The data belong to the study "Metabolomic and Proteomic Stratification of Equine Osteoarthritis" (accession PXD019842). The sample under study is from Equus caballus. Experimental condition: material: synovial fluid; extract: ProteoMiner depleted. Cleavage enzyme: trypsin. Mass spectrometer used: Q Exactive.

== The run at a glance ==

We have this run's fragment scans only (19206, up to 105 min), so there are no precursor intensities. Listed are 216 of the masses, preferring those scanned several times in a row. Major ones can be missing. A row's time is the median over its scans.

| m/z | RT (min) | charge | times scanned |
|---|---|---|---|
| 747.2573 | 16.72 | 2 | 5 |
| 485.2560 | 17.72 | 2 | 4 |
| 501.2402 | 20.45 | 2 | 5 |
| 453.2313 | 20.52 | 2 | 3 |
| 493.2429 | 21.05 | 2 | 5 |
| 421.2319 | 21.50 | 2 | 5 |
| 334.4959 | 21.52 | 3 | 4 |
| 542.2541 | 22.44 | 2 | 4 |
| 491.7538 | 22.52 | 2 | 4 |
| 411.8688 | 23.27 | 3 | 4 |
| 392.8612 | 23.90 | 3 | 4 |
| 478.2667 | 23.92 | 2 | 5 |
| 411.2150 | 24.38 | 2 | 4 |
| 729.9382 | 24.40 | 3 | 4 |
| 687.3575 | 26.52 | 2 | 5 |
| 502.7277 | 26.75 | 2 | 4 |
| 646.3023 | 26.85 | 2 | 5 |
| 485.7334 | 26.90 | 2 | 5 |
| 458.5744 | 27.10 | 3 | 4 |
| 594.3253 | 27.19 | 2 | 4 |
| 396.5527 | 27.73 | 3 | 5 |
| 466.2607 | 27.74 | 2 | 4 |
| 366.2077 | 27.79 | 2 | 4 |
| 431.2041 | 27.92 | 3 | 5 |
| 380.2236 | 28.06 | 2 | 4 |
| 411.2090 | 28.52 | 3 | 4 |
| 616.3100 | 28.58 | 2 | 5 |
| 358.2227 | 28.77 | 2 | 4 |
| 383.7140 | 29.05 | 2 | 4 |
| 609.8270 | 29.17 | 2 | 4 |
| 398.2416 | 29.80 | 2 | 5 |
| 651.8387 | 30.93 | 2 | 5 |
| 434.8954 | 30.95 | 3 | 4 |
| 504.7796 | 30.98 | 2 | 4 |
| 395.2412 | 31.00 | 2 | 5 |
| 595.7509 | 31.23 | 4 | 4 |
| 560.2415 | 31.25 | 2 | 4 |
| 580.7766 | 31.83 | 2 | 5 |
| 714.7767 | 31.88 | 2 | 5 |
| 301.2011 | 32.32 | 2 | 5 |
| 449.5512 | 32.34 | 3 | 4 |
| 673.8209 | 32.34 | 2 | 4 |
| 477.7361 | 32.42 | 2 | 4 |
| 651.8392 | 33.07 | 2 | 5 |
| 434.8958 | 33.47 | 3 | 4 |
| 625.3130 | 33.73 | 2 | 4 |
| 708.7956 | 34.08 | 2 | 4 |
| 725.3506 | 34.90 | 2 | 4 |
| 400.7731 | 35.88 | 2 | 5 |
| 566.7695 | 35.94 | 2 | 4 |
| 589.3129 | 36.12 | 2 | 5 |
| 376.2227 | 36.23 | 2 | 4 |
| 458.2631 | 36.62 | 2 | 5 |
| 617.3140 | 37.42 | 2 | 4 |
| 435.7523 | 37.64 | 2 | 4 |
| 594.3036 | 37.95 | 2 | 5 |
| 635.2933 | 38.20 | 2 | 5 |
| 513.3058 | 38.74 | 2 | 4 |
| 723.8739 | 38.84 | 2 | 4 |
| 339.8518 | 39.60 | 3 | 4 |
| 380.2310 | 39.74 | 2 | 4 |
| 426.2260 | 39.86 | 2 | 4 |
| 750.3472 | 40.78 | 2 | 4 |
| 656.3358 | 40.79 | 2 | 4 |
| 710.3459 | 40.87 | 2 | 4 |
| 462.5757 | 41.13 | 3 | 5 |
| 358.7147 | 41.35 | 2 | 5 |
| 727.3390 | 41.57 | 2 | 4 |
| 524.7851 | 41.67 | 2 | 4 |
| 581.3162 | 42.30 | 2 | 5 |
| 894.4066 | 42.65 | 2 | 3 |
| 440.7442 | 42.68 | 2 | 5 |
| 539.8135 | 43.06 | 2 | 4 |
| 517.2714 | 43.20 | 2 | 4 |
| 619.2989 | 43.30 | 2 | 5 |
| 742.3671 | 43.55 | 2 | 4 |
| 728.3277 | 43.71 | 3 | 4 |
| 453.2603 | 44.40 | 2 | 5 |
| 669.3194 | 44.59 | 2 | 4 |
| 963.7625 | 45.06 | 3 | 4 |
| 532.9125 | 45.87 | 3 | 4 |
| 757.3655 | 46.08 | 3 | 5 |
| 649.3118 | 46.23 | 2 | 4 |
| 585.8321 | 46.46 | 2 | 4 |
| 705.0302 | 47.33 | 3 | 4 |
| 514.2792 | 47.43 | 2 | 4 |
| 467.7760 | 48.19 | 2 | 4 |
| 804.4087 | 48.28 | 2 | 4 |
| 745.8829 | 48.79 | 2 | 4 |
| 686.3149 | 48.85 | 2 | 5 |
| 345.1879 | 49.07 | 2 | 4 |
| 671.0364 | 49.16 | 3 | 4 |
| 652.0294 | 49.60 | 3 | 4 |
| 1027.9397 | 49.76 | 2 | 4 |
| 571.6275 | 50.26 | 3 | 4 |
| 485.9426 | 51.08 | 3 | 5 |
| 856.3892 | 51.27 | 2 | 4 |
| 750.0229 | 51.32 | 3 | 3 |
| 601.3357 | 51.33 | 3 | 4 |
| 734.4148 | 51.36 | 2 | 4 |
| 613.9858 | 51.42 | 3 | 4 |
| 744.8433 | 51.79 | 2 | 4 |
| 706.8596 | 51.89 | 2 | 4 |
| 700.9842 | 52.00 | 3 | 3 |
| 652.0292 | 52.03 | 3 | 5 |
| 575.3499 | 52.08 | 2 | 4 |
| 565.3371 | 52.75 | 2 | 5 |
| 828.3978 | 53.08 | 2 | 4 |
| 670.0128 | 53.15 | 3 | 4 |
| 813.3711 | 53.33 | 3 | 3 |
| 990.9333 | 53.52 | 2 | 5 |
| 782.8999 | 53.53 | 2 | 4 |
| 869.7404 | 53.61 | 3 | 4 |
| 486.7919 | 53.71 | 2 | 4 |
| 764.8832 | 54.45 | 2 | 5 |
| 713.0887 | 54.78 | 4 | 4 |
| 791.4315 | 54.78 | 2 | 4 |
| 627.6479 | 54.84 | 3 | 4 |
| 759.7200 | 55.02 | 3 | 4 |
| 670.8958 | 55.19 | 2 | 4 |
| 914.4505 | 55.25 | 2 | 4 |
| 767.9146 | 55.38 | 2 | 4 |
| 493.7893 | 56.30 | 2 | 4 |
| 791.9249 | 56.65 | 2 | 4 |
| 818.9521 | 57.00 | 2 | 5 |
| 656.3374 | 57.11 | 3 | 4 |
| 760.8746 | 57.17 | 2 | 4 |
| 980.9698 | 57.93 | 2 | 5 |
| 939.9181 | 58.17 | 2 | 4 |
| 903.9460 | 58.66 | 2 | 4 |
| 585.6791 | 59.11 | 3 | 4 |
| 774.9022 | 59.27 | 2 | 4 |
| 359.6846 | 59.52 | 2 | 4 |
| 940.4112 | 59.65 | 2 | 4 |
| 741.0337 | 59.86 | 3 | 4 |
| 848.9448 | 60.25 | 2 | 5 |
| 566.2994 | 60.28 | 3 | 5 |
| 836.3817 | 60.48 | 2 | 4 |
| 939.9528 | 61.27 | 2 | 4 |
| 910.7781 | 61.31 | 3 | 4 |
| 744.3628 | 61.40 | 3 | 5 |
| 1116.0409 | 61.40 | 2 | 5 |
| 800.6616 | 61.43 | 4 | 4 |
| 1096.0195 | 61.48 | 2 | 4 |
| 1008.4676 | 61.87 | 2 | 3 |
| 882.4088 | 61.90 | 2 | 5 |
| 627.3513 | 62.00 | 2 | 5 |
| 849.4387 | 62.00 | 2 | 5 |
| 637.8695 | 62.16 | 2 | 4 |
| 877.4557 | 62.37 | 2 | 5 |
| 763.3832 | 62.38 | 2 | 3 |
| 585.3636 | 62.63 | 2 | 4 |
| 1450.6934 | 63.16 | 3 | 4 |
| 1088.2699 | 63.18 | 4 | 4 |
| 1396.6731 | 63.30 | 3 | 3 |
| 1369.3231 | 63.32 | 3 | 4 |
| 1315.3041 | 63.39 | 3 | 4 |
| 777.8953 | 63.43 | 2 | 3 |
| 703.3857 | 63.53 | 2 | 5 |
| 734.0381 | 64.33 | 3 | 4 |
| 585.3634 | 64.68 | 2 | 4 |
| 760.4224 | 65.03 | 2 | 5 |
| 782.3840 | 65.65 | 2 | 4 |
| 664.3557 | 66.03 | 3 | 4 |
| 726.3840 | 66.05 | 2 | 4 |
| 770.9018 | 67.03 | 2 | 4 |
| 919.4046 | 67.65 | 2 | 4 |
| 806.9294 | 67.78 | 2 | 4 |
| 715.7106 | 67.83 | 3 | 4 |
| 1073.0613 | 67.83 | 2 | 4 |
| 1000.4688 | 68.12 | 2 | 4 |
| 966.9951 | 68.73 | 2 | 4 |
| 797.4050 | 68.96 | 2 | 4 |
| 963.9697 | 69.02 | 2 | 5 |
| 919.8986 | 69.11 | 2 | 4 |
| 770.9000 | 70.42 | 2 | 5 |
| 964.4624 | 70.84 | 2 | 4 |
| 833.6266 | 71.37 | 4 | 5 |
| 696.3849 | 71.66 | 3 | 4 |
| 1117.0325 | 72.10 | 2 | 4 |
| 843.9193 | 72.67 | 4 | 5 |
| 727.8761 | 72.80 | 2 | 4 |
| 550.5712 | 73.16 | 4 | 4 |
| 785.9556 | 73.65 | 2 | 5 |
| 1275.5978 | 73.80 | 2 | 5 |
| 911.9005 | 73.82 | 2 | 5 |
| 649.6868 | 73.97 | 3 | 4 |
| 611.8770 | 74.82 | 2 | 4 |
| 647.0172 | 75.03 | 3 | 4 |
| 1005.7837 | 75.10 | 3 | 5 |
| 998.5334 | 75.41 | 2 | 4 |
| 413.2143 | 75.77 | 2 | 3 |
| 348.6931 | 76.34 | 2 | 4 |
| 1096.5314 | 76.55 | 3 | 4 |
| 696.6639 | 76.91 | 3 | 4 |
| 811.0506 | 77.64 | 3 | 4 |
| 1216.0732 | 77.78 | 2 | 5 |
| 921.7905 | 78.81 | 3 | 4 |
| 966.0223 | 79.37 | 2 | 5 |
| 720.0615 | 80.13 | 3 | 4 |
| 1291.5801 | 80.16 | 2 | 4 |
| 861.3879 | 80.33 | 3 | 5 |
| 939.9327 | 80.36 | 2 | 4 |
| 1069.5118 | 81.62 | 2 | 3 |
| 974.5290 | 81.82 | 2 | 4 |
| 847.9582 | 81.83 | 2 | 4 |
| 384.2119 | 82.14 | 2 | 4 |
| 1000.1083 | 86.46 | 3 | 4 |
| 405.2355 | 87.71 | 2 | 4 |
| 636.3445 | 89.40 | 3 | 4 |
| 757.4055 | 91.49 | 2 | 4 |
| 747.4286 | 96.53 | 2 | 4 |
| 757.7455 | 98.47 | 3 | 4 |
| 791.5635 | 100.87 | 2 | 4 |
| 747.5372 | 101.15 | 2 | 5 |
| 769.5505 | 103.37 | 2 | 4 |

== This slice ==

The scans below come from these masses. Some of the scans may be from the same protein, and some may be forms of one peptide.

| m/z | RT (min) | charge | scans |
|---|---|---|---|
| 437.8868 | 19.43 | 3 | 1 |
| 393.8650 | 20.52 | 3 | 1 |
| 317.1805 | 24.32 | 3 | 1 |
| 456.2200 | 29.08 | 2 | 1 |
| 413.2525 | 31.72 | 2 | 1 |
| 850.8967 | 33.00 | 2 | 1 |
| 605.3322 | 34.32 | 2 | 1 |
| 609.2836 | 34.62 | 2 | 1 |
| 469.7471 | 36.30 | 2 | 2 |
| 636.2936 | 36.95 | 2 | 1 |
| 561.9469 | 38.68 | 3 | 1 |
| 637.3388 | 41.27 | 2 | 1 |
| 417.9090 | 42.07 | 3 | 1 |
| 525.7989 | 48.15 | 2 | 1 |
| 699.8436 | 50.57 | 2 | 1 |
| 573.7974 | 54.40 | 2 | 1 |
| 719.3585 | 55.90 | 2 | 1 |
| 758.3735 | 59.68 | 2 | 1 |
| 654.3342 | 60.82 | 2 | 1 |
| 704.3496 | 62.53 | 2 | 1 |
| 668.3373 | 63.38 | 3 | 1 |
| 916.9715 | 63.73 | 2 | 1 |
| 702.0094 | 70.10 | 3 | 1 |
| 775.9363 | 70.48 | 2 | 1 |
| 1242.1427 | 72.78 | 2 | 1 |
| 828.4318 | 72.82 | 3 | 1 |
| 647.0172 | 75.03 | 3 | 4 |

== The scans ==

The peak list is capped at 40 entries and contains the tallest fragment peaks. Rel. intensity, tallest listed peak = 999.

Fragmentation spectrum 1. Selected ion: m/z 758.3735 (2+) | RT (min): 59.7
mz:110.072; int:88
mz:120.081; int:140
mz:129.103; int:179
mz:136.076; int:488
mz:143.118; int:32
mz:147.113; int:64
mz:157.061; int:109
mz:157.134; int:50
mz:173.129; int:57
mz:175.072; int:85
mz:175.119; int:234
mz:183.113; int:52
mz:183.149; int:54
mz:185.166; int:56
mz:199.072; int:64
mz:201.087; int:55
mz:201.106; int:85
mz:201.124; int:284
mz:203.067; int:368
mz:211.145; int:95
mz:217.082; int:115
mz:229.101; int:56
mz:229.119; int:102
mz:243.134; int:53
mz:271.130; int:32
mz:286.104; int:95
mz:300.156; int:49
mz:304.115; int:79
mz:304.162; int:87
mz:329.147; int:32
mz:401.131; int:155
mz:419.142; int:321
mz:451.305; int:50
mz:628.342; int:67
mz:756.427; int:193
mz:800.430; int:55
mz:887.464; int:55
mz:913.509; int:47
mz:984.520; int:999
Assignment: SDTDIPMPLIEER, probability 0.99
From: Queuosine 5'-phosphate N-glycosylase/hydrolase (QNG1, F6QKJ2)
Fragment assignments: 984.520 = y8; 203.067 = b2; 419.142 = b4; 201.124 = DI-CO internal; 175.119 = y1; 756.427 = y6; 401.131 = b4-H2O; 217.082 = DT internal; 229.119 = DI internal; 286.104 = b3-H2O; 211.145 = IP internal; 304.162 = y2; 175.072 = a2; 201.106 = PM-CO internal; 304.115 = b3; 199.072 = DT-H2O internal; 229.101 = PM internal; 887.464 = y7; 183.149 = IP-CO internal; 243.134 = IE internal

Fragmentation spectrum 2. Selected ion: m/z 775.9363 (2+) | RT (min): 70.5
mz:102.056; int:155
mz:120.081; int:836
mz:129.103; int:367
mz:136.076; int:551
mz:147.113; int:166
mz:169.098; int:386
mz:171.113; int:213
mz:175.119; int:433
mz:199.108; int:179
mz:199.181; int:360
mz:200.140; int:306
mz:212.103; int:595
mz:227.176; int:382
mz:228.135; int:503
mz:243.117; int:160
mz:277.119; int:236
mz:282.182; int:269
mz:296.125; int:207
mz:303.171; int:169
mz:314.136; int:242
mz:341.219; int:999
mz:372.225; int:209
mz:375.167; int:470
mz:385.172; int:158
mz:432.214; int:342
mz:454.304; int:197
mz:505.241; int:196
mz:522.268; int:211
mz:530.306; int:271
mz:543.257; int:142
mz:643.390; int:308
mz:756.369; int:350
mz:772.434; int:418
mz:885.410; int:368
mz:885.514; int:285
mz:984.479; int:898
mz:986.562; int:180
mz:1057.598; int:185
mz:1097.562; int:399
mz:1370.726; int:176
Assignment: LLNLIVESFPSYR, probability 0.99
From: Queuosine 5'-phosphate N-glycosylase/hydrolase (QNG1, F6QKJ2)
Fragment assignments: 341.219 = b3; 984.479 = y8; 120.081 = imm(F); 136.076 = imm(Y); 228.135 = LN internal; 175.119 = y1; 1097.562 = y9; 227.176 = b2; 885.410 = y7; 199.181 = a2; 756.369 = y6; 200.140 = LN-CO internal; 522.268 = y4; 454.304 = b4; 505.241 = y4-NH3; 102.056 = imm(E)
Looks chimeric with: VSLPNYPAIPTDATLELQNLR/3 at m/z 775.76, with 530.306 = y4; 643.390 = y5; 772.434 = y6; 885.514 = y7; 986.562 = y8; 1057.598 = y9; 1370.726 = y12

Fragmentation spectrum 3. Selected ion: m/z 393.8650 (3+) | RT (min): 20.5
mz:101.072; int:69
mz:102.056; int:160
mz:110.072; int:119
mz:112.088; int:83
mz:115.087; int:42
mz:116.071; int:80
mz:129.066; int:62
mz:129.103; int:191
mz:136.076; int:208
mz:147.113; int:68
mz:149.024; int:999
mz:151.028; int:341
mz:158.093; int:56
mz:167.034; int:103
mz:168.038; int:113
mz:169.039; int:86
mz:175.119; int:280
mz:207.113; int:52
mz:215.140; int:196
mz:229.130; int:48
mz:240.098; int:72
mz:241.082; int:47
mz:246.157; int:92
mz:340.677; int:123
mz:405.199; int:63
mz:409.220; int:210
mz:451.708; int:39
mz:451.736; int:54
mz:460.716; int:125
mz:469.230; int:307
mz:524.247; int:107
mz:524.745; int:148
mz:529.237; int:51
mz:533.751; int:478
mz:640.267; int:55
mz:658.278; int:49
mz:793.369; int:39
Assignment: LEQERDYAR, probability 0.99
From: non-specific serine/threonine protein kinase (STK10, F6YHJ7)
Fragment assignments: 533.751 = y8^2; 469.230 = y7^2; 175.119 = y1; 409.220 = y3; 136.076 = imm(Y); 215.140 = a2; 102.056 = imm(E); 524.745 = y8-H2O^2; 460.716 = y7-NH3^2; 340.677 = y5^2; 524.247 = y4; 246.157 = y2; 112.088 = imm(R-NH3); 101.072 = imm(Q); 405.199 = y6^2; 158.093 = y1-NH3; 529.237 = QERD internal; 229.130 = y2-NH3

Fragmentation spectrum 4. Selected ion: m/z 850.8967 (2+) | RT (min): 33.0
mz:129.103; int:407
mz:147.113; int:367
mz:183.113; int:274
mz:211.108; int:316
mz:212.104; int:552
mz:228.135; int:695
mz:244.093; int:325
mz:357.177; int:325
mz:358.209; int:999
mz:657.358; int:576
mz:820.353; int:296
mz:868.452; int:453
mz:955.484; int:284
Assignment: LNEEMESPNPTTPNK, probability 0.99
From: non-specific serine/threonine protein kinase (STK10, F6YHJ7)
Fragment assignments: 358.209 = y3; 228.135 = b2; 657.358 = y6; 212.104 = PN internal; 868.452 = y8; 129.103 = y1-H2O; 147.113 = y1; 357.177 = b3; 244.093 = NE internal; 211.108 = b2-NH3; 955.484 = y9

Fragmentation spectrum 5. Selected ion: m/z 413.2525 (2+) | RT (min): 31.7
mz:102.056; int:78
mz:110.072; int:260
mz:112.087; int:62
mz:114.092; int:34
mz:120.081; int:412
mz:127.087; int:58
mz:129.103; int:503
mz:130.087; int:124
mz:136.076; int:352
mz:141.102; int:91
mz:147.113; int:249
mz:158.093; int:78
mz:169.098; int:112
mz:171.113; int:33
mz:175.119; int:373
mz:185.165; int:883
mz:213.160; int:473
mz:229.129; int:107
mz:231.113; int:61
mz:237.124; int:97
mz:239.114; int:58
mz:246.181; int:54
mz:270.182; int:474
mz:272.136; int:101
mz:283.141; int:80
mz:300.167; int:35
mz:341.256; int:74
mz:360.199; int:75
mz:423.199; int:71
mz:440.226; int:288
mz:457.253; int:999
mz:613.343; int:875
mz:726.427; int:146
Assignment: VLGVPANR, probability 0.99
From: Xanthine dehydrogenase/oxidase (LOC100054601, A0A3Q2H3V8)
Fragment assignments: 457.253 = y4; 185.165 = a2; 613.343 = y6; 270.182 = b3; 213.160 = b2; 175.119 = y1; 440.226 = y4-NH3; 726.427 = y7; 169.098 = PA internal; 229.129 = y4^2; 272.136 = y2-NH3; 141.102 = PA-CO internal; 283.141 = PAN internal; 158.093 = y1-NH3; 360.199 = y3; 112.087 = imm(R-NH3); 171.113 = LG internal

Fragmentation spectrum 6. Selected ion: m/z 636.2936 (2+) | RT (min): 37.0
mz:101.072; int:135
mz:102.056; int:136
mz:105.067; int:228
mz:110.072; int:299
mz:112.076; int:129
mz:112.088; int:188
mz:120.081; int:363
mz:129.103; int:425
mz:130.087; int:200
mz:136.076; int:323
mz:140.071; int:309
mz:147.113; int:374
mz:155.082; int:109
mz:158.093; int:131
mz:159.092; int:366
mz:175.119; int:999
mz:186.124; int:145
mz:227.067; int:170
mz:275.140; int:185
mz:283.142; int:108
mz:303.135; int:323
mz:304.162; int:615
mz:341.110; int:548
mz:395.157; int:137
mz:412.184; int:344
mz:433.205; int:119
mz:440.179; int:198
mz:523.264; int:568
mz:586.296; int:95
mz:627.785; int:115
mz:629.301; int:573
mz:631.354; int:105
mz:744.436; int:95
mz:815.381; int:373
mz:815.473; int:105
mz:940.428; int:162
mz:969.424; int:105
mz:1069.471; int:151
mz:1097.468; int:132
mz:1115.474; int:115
Assignment: [-17.0265]-QDNVWGREER, probability 0.99
From: Galectin (LGALS3, A0A3Q2GXQ7)
Fragment assignments: 175.119 = y1; 304.162 = y2; 629.301 = y5-NH3; 523.264 = y8^2; 341.110 = b3; 815.381 = y6-NH3; 159.092 = imm(W); 412.184 = a4; 440.179 = b4; 112.088 = imm(R-NH3); 227.067 = b2; 1069.471 = a9; 102.056 = imm(E); 101.072 = imm(Q); 1097.468 = b9; 158.093 = y1-NH3; 433.205 = y3; 627.785 = p-NH3^2

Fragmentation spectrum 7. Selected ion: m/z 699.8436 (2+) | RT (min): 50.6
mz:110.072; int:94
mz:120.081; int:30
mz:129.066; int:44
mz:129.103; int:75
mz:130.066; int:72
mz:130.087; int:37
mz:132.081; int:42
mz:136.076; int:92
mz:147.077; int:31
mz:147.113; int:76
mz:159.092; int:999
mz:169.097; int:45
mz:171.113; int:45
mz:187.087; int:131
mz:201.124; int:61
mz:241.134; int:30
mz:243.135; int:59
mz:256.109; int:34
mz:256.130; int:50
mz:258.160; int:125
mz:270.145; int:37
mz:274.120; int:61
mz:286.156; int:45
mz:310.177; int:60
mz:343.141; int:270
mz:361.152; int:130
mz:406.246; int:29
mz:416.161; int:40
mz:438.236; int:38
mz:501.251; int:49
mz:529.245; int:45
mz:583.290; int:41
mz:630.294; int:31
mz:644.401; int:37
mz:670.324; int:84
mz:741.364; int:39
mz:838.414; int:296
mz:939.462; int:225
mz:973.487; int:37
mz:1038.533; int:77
Assignment: SC[+57.0215]IVKEM[+15.9949]EKMK, probability 0.45
From: Kinesin-like protein (KIF2C, F7D8Y5), if the peptide is right
Fragment assignments: 343.141 = b3-H2O; 939.462 = y7; 361.152 = b3; 1038.533 = y8; 147.113 = y1; 129.103 = y1-H2O; 130.087 = y1-NH3; 406.246 = y3

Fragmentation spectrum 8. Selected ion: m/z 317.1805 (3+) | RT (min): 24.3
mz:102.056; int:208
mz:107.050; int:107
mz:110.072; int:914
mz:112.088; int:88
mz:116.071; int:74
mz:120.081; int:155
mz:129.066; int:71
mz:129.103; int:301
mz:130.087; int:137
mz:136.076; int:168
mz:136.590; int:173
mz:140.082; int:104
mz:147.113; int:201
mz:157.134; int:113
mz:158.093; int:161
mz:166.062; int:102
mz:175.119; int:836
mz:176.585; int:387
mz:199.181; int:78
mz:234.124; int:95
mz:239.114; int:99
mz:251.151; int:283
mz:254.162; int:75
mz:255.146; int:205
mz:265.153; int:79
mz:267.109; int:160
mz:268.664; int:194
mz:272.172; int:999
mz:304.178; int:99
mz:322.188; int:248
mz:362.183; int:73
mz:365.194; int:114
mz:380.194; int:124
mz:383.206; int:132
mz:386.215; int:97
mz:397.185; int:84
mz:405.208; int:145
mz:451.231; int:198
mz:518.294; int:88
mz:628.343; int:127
Assignment: ALHELNPR, probability 0.99
From: Queuosine 5'-phosphate N-glycosylase/hydrolase (QNG1, F6QKJ2)
Fragment assignments: 272.172 = y2; 110.072 = imm(H); 175.119 = y1; 251.151 = LH internal; 322.188 = b3; 102.056 = imm(E); 255.146 = y2-NH3; 451.231 = b4; 136.590 = y2^2; 158.093 = y1-NH3; 267.109 = HE internal; 383.206 = y6^2; 628.343 = y5; 380.194 = LHE internal; 157.134 = a2; 304.178 = b3-H2O; 239.114 = HE-CO internal; 386.215 = y3; 112.088 = imm(R-NH3); 254.162 = y2-H2O; 362.183 = LHE-H2O internal

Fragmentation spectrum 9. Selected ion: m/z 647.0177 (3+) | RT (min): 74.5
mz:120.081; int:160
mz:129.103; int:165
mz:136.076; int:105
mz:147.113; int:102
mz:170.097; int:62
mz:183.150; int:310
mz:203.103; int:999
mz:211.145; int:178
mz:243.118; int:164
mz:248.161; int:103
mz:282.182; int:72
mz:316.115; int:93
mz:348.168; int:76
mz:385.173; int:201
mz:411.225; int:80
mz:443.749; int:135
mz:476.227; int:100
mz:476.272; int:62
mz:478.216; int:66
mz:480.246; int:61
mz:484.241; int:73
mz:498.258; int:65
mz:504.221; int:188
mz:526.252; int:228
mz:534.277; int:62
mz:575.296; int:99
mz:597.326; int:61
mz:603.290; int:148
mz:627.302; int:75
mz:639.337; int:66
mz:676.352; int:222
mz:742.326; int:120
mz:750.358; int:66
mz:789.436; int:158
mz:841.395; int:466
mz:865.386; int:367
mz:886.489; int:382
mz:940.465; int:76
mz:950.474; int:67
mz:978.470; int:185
Assignment: unknown

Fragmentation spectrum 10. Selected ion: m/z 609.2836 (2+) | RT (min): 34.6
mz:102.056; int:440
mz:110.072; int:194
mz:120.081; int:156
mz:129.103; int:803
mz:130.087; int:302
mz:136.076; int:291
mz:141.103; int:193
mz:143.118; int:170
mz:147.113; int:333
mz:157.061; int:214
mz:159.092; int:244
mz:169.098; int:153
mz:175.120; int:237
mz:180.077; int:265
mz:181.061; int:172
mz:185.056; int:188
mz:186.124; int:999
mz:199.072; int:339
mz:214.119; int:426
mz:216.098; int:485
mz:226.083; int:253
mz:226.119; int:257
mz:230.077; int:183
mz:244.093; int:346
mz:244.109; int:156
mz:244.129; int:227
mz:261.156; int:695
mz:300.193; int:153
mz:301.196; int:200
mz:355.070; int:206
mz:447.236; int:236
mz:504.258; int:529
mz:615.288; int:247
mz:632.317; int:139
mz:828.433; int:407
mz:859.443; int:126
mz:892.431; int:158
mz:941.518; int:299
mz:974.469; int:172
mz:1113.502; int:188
Assignment: NEDNLQGWNK, probability 0.99
From: UMP-CMP kinase (CMPK1, A0A9L0RTE5)
Fragment assignments: 129.103 = y1-H2O; 261.156 = y2; 504.258 = y4; 216.098 = a2; 102.056 = imm(E); 244.093 = b2; 147.113 = y1; 130.087 = y1-NH3; 226.083 = b2-H2O; 615.288 = y5-NH3; 159.092 = imm(W); 447.236 = y3; 244.129 = y2-NH3; 974.469 = y8; 632.317 = y5; 859.443 = y7

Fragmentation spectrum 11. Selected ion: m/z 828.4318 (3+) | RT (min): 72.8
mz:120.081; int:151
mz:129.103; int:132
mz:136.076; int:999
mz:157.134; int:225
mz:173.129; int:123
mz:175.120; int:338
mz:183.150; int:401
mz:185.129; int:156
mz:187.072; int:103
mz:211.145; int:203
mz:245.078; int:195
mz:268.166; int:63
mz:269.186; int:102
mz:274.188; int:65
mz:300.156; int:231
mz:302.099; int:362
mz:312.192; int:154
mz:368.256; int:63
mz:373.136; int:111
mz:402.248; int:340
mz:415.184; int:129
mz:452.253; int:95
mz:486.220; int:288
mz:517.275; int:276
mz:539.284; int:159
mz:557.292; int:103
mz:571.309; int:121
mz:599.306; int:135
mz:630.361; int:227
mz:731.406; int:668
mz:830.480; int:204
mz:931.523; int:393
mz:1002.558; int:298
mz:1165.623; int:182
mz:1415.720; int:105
Assignment: ALDEGIPITSASYYATVTLDQVR, probability 0.99
From: Queuosine 5'-phosphate N-glycosylase/hydrolase (QNG1, F6QKJ2)
Fragment assignments: 136.076 = imm(Y); 731.406 = y6; 183.150 = IP-CO internal; 931.523 = y8; 302.099 = DEG internal; 402.248 = y3; 175.120 = y1; 1002.558 = y9; 486.220 = b5; 517.275 = y4; 300.156 = b3; 630.361 = y5; 157.134 = a2; 830.480 = y7; 211.145 = IP internal; 245.078 = DE internal; 1165.623 = y10; 185.129 = b2; 312.192 = PIT internal; 599.306 = b6; 415.184 = LDEG internal; 571.309 = a6; 1415.720 = y12; 187.072 = EG internal; 557.292 = PITSAS internal; 274.188 = y2; 268.166 = GIP internal

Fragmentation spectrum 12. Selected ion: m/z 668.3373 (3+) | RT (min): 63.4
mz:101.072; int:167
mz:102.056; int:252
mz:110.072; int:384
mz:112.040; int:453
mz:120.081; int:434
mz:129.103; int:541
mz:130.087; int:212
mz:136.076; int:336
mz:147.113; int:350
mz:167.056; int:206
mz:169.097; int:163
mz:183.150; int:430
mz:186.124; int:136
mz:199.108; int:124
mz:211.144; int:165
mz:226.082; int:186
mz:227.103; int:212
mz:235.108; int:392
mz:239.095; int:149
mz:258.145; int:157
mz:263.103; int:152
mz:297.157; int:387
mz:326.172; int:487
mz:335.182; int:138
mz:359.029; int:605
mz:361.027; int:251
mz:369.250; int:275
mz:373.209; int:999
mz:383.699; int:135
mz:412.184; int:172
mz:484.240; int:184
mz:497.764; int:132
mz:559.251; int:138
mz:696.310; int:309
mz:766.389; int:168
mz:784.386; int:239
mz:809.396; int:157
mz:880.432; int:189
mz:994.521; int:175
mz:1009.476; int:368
Assignment: [+42.0106]-SNPFAHLAEPLDPAQPEK, probability 0.99
From: Cytoplasmic aconitate hydratase (ACO1, A0A9L0STE1)
Fragment assignments: 373.209 = y3; 129.103 = y1-H2O; 326.172 = PLD internal; 120.081 = imm(F); 183.150 = PL-CO internal; 297.157 = PAQ internal; 110.072 = imm(H); 1009.476 = b9; 147.113 = y1; 696.310 = b6; 102.056 = a1; 784.386 = y7; 130.087 = y1-NH3; 227.103 = EP internal; 880.432 = b8; 226.082 = b2-H2O; 484.240 = y4-NH3; 994.521 = y9; 412.184 = DPAQ internal; 101.072 = imm(Q); 211.144 = PL internal; 169.097 = PA internal; 258.145 = y2-H2O; 809.396 = b7; 559.251 = b5; 335.182 = y6^2; 497.764 = y9^2; 199.108 = EP-CO internal

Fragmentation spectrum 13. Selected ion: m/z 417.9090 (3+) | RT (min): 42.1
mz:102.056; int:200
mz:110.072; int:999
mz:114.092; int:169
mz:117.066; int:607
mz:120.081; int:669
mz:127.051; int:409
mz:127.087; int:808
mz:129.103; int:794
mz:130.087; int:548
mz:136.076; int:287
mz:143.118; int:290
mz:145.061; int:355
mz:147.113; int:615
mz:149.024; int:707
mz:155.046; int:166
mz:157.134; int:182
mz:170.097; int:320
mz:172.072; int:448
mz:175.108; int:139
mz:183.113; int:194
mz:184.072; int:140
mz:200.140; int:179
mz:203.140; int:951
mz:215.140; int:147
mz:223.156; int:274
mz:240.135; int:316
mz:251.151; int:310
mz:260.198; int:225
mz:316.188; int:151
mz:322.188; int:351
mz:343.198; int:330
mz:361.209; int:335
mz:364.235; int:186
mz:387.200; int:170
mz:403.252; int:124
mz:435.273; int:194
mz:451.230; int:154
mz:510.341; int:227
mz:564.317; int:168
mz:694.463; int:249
Assignment: GSGNLEAIHIIK, probability 0.90
From: T-complex protein 1 subunit beta (CCT2, A0A3Q2GXR2)
Fragment assignments: 110.072 = imm(H); 129.103 = y1-H2O; 147.113 = y1; 117.066 = a2; 130.087 = y1-NH3; 127.051 = b2-H2O; 145.061 = b2; 322.188 = AIH internal; 694.463 = y6; 510.341 = y4; 260.198 = y2; 102.056 = imm(E); 435.273 = AIHI internal; 364.235 = IHI internal; 451.230 = EAIH internal; 184.072 = b3-H2O; 403.252 = y7-H2O^2

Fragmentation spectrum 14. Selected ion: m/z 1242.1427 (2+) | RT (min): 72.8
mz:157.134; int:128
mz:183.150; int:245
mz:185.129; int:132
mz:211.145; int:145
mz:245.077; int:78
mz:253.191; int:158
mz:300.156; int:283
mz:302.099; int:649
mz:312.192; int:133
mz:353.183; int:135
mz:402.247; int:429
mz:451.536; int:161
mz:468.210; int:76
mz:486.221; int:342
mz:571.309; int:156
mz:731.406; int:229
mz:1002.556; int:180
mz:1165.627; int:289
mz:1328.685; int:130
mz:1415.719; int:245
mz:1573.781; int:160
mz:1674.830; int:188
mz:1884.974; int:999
The same neutral mass as scan 11, in a different charge state and at about the same time. Shared peaks include that scan's b2, b3, b5, y3, y6, y9, y10 and y12.
Assignment: ALDEGIPITSASYYATVTLDQVR, probability 0.99
From: Queuosine 5'-phosphate N-glycosylase/hydrolase (QNG1, F6QKJ2)
Fragment assignments: 1884.974 = y17; 302.099 = DEG internal; 402.247 = y3; 486.221 = b5; 1165.627 = y10; 300.156 = b3; 1415.719 = y12; 183.150 = IP-CO internal; 731.406 = y6; 1674.830 = y15; 1002.556 = y9; 1573.781 = y14; 211.145 = IP internal; 312.192 = PIT internal; 185.129 = b2; 1328.685 = y11; 157.134 = a2; 245.077 = DE internal; 468.210 = b5-H2O

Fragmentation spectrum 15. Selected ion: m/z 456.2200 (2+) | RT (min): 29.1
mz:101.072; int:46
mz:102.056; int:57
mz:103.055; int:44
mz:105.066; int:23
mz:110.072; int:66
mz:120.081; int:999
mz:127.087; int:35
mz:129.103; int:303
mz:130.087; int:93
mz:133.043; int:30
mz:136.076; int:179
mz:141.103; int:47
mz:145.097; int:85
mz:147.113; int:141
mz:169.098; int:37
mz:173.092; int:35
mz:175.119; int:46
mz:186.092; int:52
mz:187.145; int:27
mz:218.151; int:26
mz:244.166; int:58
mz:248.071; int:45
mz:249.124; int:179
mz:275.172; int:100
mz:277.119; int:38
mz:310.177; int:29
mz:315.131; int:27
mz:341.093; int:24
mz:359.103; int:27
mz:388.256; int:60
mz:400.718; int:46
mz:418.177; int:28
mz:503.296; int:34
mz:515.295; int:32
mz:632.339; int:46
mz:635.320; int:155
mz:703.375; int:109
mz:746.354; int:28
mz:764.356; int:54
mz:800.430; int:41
Assignment: FESC[+57.0215]LGAK, probability 0.99
From: Cytoplasmic aconitate hydratase (ACO1, A0A9L0STE1)
Fragment assignments: 120.081 = imm(F); 129.103 = y1-H2O; 249.124 = a2; 635.320 = y6; 147.113 = y1; 275.172 = y3; 130.087 = y1-NH3; 388.256 = y4; 102.056 = imm(E); 764.356 = y7; 248.071 = SC[+57.0215] internal; 277.119 = b2; 133.043 = imm(C(cam)); 418.177 = SC[+57.0215]LG internal; 746.354 = y7-H2O; 218.151 = y2

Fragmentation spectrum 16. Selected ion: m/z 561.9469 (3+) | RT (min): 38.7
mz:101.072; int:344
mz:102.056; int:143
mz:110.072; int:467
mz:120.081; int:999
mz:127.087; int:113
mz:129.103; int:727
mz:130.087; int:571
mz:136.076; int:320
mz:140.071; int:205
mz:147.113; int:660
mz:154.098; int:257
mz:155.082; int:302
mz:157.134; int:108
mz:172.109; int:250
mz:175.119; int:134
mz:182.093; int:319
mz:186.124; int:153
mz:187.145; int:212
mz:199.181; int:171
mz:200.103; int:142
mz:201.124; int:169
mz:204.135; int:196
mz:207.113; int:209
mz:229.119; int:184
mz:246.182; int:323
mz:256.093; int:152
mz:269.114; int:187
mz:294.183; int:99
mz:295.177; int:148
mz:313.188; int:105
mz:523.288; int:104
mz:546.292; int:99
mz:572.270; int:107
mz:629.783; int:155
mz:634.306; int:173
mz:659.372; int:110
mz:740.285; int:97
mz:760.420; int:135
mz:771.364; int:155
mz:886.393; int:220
Assignment: QALLDSAVDHGSDEVK, probability 0.99
From: T-complex protein 1 subunit beta (CCT2, A0A3Q2GXR2)
Fragment assignments: 129.103 = y1-H2O; 147.113 = y1; 130.087 = y1-NH3; 110.072 = imm(H); 101.072 = a1; 246.182 = y2; 182.093 = b2-H2O; 172.109 = a2; 886.393 = y8; 229.119 = LD internal; 634.306 = y6; 201.124 = LD-CO internal; 771.364 = y7; 629.783 = y12^2; 295.177 = b3-H2O; 102.056 = imm(E); 200.103 = b2; 572.270 = y11^2; 313.188 = b3; 523.288 = b5-H2O

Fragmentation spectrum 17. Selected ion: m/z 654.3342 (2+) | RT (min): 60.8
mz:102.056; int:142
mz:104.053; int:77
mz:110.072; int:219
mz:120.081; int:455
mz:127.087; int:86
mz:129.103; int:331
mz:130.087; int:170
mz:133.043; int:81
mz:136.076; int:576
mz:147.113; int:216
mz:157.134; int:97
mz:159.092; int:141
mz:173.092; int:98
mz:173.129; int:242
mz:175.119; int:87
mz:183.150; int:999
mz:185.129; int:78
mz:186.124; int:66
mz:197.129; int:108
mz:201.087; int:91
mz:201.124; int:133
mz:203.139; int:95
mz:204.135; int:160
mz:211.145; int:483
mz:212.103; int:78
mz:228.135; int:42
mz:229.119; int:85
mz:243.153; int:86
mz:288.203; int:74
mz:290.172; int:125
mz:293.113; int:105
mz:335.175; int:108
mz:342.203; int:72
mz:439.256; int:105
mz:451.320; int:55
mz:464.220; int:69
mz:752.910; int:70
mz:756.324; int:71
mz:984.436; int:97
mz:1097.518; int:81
Assignment: PIIDLYEEMGK, probability 0.99
From: UMP-CMP kinase (CMPK1, A0A9L0RTE5)
Fragment assignments: 183.150 = a2; 136.076 = imm(Y); 211.145 = b2; 129.103 = y1-H2O; 147.113 = y1; 130.087 = y1-NH3; 204.135 = y2; 102.056 = imm(E); 201.124 = ID-CO internal; 335.175 = y3; 439.256 = b4; 293.113 = YE internal; 984.436 = y8; 229.119 = ID internal; 1097.518 = y9; 104.053 = imm(M); 342.203 = IID internal; 756.324 = y6; 464.220 = y4; 186.124 = y2-H2O

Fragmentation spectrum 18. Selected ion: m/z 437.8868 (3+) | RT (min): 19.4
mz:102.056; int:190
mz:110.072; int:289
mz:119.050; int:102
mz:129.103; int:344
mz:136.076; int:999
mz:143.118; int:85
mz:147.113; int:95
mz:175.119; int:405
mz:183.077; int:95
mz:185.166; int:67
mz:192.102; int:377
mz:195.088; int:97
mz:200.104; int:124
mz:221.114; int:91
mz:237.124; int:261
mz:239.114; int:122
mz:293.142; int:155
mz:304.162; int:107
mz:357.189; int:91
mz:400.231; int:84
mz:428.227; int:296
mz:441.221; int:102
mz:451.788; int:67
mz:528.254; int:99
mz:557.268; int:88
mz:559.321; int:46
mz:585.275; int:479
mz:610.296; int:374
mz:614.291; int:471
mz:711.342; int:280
Assignment: REAAEGLGSHER, probability 0.99
From: Calpain-2 catalytic subunit (CAPN2, F6PGW8)
Fragment assignments: 585.275 = y5; 614.291 = b6; 175.119 = y1; 428.227 = b4; 110.072 = imm(H); 102.056 = imm(E); 293.142 = y5^2; 304.162 = y2; 441.221 = y3; 528.254 = y4; 357.189 = b3; 221.114 = y3^2; 557.268 = b5; 400.231 = a4

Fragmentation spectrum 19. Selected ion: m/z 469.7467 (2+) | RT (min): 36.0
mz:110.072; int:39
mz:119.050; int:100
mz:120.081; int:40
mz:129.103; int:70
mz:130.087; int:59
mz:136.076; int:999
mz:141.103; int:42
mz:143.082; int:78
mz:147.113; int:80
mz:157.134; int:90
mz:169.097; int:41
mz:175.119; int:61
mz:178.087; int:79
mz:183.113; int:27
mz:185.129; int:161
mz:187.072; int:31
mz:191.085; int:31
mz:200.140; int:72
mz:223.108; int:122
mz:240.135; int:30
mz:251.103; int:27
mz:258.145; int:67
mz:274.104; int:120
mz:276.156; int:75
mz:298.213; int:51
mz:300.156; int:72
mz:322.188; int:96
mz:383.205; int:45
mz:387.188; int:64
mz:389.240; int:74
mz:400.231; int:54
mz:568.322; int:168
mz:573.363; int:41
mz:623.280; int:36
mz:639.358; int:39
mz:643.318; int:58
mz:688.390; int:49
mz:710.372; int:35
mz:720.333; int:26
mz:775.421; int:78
Assignment: YSDALLEK, probability 0.99
From: Queuosine 5'-phosphate N-glycosylase/hydrolase (QNG1, F6QKJ2)
Fragment assignments: 136.076 = imm(Y); 185.129 = AL internal; 223.108 = a2; 274.104 = SDA internal; 157.134 = AL-CO internal; 147.113 = y1; 775.421 = y7; 276.156 = y2; 389.240 = y3; 300.156 = DAL internal; 129.103 = y1-H2O; 258.145 = y2-H2O; 387.188 = SDAL internal; 130.087 = y1-NH3; 298.213 = ALL internal; 688.390 = y6; 573.363 = y5; 187.072 = DA internal; 251.103 = b2

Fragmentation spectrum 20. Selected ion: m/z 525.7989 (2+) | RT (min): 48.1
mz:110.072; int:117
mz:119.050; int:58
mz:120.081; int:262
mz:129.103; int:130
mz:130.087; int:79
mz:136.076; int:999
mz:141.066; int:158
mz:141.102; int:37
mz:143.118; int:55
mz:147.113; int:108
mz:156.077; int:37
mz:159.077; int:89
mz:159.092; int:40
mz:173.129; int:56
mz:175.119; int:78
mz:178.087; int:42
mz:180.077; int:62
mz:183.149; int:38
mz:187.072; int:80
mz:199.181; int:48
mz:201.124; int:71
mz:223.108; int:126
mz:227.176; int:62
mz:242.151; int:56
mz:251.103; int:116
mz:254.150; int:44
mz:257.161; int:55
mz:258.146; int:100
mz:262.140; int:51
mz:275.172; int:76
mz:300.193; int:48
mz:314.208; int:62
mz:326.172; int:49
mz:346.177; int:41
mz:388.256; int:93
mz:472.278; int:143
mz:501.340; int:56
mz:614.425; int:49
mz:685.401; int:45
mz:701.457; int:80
Assignment: ADYSLILQK, probability 0.99
From: Formin binding protein 1 (FNBP1, F7BBV7)
Fragment assignments: 136.076 = imm(Y); 129.103 = y1-H2O; 223.108 = YS-CO internal; 251.103 = YS internal; 147.113 = y1; 258.146 = y2-NH3; 388.256 = y3; 159.077 = a2; 187.072 = b2; 701.457 = y6; 130.087 = y1-NH3; 275.172 = y2; 201.124 = SL internal; 227.176 = LI internal; 314.208 = SLI internal; 173.129 = SL-CO internal; 242.151 = LQ internal; 501.340 = y4; 257.161 = y2-H2O; 614.425 = y5; 199.181 = LI-CO internal

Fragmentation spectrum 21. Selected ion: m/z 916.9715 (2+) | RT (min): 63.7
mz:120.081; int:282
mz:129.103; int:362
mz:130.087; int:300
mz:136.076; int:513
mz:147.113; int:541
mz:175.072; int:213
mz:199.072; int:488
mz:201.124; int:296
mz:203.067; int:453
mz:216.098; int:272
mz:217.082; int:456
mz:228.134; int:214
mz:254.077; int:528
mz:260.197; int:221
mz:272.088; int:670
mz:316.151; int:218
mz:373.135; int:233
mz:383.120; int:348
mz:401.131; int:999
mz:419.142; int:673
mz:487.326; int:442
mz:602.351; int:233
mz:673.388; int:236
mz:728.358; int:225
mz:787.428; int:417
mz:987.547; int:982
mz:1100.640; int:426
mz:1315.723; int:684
Assignment: DSSEVSQLSLNADNLLK, probability 0.99
From: non-specific serine/threonine protein kinase (STK10, F6YHJ7)
Fragment assignments: 401.131 = b4-H2O; 987.547 = y9; 1315.723 = y12; 419.142 = b4; 272.088 = b3-H2O; 147.113 = y1; 199.072 = SE-H2O internal; 217.082 = SE internal; 203.067 = b2; 487.326 = y4; 1100.640 = y10; 787.428 = y7; 129.103 = y1-H2O; 130.087 = y1-NH3; 201.124 = LS internal; 216.098 = SQ internal; 673.388 = y6; 602.351 = y5; 260.197 = y2; 316.151 = SEV internal; 228.134 = LN internal; 175.072 = a2

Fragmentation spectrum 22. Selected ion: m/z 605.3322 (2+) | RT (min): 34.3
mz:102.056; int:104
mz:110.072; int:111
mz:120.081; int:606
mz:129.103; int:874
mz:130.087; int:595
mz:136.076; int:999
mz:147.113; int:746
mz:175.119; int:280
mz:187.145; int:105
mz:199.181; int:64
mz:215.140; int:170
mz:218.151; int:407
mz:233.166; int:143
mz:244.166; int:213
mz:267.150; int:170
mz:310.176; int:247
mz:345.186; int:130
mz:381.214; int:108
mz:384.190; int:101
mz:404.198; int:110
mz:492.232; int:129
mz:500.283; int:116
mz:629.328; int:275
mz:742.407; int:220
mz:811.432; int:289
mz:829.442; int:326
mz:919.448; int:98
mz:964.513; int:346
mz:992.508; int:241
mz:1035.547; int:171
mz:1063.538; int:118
Assignment: RTEIELSYAK, probability 0.99
From: Formin binding protein 1 (FNBP1, F7BBV7)
Fragment assignments: 136.076 = imm(Y); 129.103 = y1-H2O; 147.113 = y1; 130.087 = y1-NH3; 218.151 = y2; 964.513 = a8; 829.442 = b7; 811.432 = b7-H2O; 629.328 = b5; 992.508 = b8; 742.407 = b6; 1035.547 = y9-H2O; 1063.538 = b9; 500.283 = b4; 381.214 = y3; 102.056 = imm(E)

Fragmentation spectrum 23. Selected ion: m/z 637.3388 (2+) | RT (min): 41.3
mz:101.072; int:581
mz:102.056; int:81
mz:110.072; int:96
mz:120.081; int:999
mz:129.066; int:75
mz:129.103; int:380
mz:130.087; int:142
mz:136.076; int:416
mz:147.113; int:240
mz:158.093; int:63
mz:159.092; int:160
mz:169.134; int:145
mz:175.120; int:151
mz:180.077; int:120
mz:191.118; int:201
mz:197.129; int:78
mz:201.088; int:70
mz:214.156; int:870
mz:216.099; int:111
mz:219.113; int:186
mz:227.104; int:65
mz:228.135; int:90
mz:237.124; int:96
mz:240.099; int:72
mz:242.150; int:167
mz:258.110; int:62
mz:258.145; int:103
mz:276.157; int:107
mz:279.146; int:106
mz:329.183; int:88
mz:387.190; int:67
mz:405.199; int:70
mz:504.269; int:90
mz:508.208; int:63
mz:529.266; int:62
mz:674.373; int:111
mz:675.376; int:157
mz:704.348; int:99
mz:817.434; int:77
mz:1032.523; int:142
Assignment: [+57.0215]-ALSQLAEVEEK, probability 0.85
From: Sorting nexin-2 (SNX2, A0A9L0TKA0)
Fragment assignments: 214.156 = a2; 101.072 = a1; 129.103 = y1-H2O; 147.113 = y1; 242.150 = b2; 130.087 = y1-NH3; 1032.523 = y9; 216.099 = SQ internal; 276.157 = y2; 258.145 = y2-H2O; 704.348 = y6; 504.269 = y4; 329.183 = b3; 102.056 = imm(E); 817.434 = y7; 129.066 = b1; 201.088 = AE internal; 405.199 = y3; 387.190 = y3-H2O

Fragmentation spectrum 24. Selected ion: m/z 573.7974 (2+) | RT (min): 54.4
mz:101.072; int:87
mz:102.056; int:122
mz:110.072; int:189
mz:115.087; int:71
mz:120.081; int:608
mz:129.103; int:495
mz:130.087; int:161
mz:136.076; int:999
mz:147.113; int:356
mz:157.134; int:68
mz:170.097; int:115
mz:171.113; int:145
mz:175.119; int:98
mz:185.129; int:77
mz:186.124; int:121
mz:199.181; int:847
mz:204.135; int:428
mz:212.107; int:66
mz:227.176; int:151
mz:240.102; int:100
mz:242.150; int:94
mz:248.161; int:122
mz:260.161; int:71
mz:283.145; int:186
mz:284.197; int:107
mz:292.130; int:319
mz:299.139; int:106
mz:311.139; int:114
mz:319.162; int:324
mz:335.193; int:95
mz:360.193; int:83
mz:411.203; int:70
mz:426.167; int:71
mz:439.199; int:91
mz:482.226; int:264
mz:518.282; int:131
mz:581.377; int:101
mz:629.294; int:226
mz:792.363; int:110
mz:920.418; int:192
Assignment: LLGAYFYDGK, probability 0.99
From: non-specific serine/threonine protein kinase (STK10, F6YHJ7)
Fragment assignments: 136.076 = imm(Y); 199.181 = a2; 120.081 = imm(F); 129.103 = y1-H2O; 204.135 = y2; 147.113 = y1; 319.162 = y3; 292.130 = GAY internal; 482.226 = y4; 629.294 = y5; 920.418 = y8; 283.145 = YF-CO internal; 130.087 = y1-NH3; 227.176 = b2; 171.113 = LG internal; 186.124 = y2-H2O; 311.139 = YF internal; 792.363 = y6; 284.197 = b3; 242.150 = LGA internal; 439.199 = GAYF internal; 426.167 = FYD internal

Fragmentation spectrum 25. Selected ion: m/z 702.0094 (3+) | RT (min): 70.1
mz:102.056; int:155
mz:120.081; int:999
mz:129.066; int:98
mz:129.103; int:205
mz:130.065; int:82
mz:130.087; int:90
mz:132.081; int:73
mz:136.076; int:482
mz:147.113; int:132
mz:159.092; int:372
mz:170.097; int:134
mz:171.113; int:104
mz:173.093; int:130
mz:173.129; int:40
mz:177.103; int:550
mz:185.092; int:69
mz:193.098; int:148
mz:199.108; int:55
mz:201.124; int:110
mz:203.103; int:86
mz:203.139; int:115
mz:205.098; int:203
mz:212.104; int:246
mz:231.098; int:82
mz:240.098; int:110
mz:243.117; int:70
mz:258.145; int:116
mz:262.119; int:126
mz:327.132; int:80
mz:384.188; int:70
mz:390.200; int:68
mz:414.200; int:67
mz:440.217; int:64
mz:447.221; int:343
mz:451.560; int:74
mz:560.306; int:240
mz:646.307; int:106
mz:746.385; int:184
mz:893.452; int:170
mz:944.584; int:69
Assignment: GFGYLSPTGTTEFWLGNEK, probability 0.90
From: Fibrinogen gamma chain (FGG, F6W2Y1)
Fragment assignments: 120.081 = imm(F); 177.103 = a2; 136.076 = imm(Y); 159.092 = imm(W); 447.221 = y4; 560.306 = y5; 129.103 = y1-H2O; 205.098 = b2; 746.385 = y6; 893.452 = y7; 102.056 = imm(E); 147.113 = y1; 262.119 = b3; 258.145 = y2-H2O; 201.124 = LS internal; 171.113 = LG internal; 130.087 = y1-NH3; 203.103 = TT internal; 231.098 = TE internal; 185.092 = SP internal; 390.200 = y3; 414.200 = LGNE internal; 199.108 = PT internal; 173.129 = LS-CO internal

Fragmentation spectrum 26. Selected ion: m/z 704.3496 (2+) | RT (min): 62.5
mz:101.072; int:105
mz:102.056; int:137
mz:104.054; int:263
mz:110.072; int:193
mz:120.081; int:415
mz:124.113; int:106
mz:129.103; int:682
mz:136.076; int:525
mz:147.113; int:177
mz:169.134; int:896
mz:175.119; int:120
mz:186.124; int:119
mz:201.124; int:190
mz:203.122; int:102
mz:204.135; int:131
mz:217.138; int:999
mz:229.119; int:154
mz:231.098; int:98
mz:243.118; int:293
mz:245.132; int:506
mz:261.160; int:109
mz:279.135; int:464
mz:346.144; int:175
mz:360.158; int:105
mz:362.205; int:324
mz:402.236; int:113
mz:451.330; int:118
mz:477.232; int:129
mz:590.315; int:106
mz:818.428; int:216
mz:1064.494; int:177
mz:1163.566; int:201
Assignment: IMVDMLDLDGTGK, probability 0.99
From: Calpain-2 catalytic subunit (CAPN2, F6PGW8)
Fragment assignments: 217.138 = a2; 129.103 = y1-H2O; 245.132 = b2; 362.205 = y4; 104.054 = imm(M); 818.428 = y8; 1163.566 = y11; 147.113 = y1; 1064.494 = y10; 346.144 = MVD internal; 204.135 = y2; 477.232 = y5; 186.124 = y2-H2O; 590.315 = y6; 360.158 = DML internal

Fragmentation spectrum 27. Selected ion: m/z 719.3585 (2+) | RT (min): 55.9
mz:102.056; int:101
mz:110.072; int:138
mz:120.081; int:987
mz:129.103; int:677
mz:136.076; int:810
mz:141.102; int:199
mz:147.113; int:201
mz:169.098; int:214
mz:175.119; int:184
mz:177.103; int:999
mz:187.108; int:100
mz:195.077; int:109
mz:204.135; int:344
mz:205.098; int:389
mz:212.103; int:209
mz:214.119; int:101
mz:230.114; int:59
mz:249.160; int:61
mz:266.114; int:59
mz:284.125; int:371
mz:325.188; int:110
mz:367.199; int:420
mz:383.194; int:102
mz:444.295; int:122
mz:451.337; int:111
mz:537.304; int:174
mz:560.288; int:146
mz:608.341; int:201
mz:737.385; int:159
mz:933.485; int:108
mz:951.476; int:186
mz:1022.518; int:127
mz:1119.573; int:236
Assignment: GFNPADVEAGLYGK, probability 0.99
From: Methanethiol oxidase (SELENBP1, F7CI32)
Fragment assignments: 177.103 = a2; 120.081 = imm(F); 136.076 = imm(Y); 129.103 = y1-H2O; 367.199 = y3; 205.098 = b2; 284.125 = PAD internal; 204.135 = y2; 1119.573 = y11; 169.098 = PA internal; 212.103 = NP internal; 608.341 = y6; 147.113 = y1; 141.102 = PA-CO internal; 951.476 = y9; 537.304 = y5; 737.385 = y7; 560.288 = y11^2; 1022.518 = y10; 383.194 = PADV internal; 102.056 = imm(E); 187.108 = y2-NH3

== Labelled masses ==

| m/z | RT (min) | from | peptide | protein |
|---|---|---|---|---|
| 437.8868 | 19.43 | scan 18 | REAAEGLGSHER | CAPN2 |
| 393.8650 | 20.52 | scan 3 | LEQERDYAR | STK10 |
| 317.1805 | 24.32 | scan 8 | ALHELNPR | QNG1 |
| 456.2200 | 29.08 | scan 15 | FESC[+57.0215]LGAK | ACO1 |
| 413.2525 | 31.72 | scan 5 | VLGVPANR | Xanthine dehydrogenase/oxidase (A0A3Q2H3V8) |
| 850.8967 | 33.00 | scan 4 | LNEEMESPNPTTPNK | STK10 |
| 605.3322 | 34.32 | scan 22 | RTEIELSYAK | FNBP1 |
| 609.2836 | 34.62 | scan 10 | NEDNLQGWNK | CMPK1 |
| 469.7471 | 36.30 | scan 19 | YSDALLEK | QNG1 |
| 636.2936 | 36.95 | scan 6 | [-17.0265]-QDNVWGREER | LGALS3 |
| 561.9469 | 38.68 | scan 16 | QALLDSAVDHGSDEVK | CCT2 |
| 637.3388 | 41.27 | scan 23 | [+57.0215]-ALSQLAEVEEK | SNX2 |
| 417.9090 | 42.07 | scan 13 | GSGNLEAIHIIK | CCT2 |
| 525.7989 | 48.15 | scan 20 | ADYSLILQK | FNBP1 |
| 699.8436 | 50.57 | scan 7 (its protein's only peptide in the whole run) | SC[+57.0215]IVKEM[+15.9949]EKMK (only a guess) | KIF2C, if the peptide is right (rests on one peptide) |
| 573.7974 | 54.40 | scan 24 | LLGAYFYDGK | STK10 |
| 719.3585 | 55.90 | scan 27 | GFNPADVEAGLYGK | SELENBP1 |
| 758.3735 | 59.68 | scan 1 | SDTDIPMPLIEER | QNG1 |
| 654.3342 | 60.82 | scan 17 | PIIDLYEEMGK | CMPK1 |
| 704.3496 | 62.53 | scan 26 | IMVDMLDLDGTGK | CAPN2 |
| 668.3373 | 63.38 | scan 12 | [+42.0106]-SNPFAHLAEPLDPAQPEK | ACO1 |
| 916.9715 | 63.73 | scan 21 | DSSEVSQLSLNADNLLK | STK10 |
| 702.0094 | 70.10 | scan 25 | GFGYLSPTGTTEFWLGNEK | FGG |
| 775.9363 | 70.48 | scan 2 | LLNLIVESFPSYR | QNG1 |
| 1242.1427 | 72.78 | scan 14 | ALDEGIPITSASYYATVTLDQVR | QNG1 |
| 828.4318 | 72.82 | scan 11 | ALDEGIPITSASYYATVTLDQVR | QNG1 |
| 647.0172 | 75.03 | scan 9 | unknown | - |

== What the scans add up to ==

- Scans 1, 2, 8, 11, 14 and 19: 5 peptides of Queuosine 5'-phosphate N-glycosylase/hydrolase (QNG1, F6QKJ2). These scans cover residues 51-58, 109-131, 136-148, 181-193 and 254-261 of its 341 residues.
- Scans 3, 4, 21 and 24: 4 peptides of non-specific serine/threonine protein kinase (STK10, F6YHJ7). These scans cover residues 311-320, 558-574, 856-864 and 1153-1167 of its 1180 residues.
- Scans 10 and 17: 2 peptides of UMP-CMP kinase (CMPK1, A0A9L0RTE5). These scans cover residues 129-138 and 193-203 of its 242 residues.
- Scans 12 and 15: 2 peptides of Cytoplasmic aconitate hydratase (ACO1, A0A9L0STE1). These scans cover residues 119-136 and 506-513 of its 1006 residues.
- Scans 13 and 16: 2 peptides of T-complex protein 1 subunit beta (CCT2, A0A3Q2GXR2). These scans cover residues 139-154 and 192-203 of its 538 residues.
- Scans 18 and 26: 2 peptides of Calpain-2 catalytic subunit (CAPN2, F6PGW8). These scans cover residues 12-23 and 579-591 of its 722 residues.
- Scans 20 and 22: 2 peptides of Formin binding protein 1 (FNBP1, F7BBV7). These scans cover residues 35-44 and 188-196 of its 645 residues.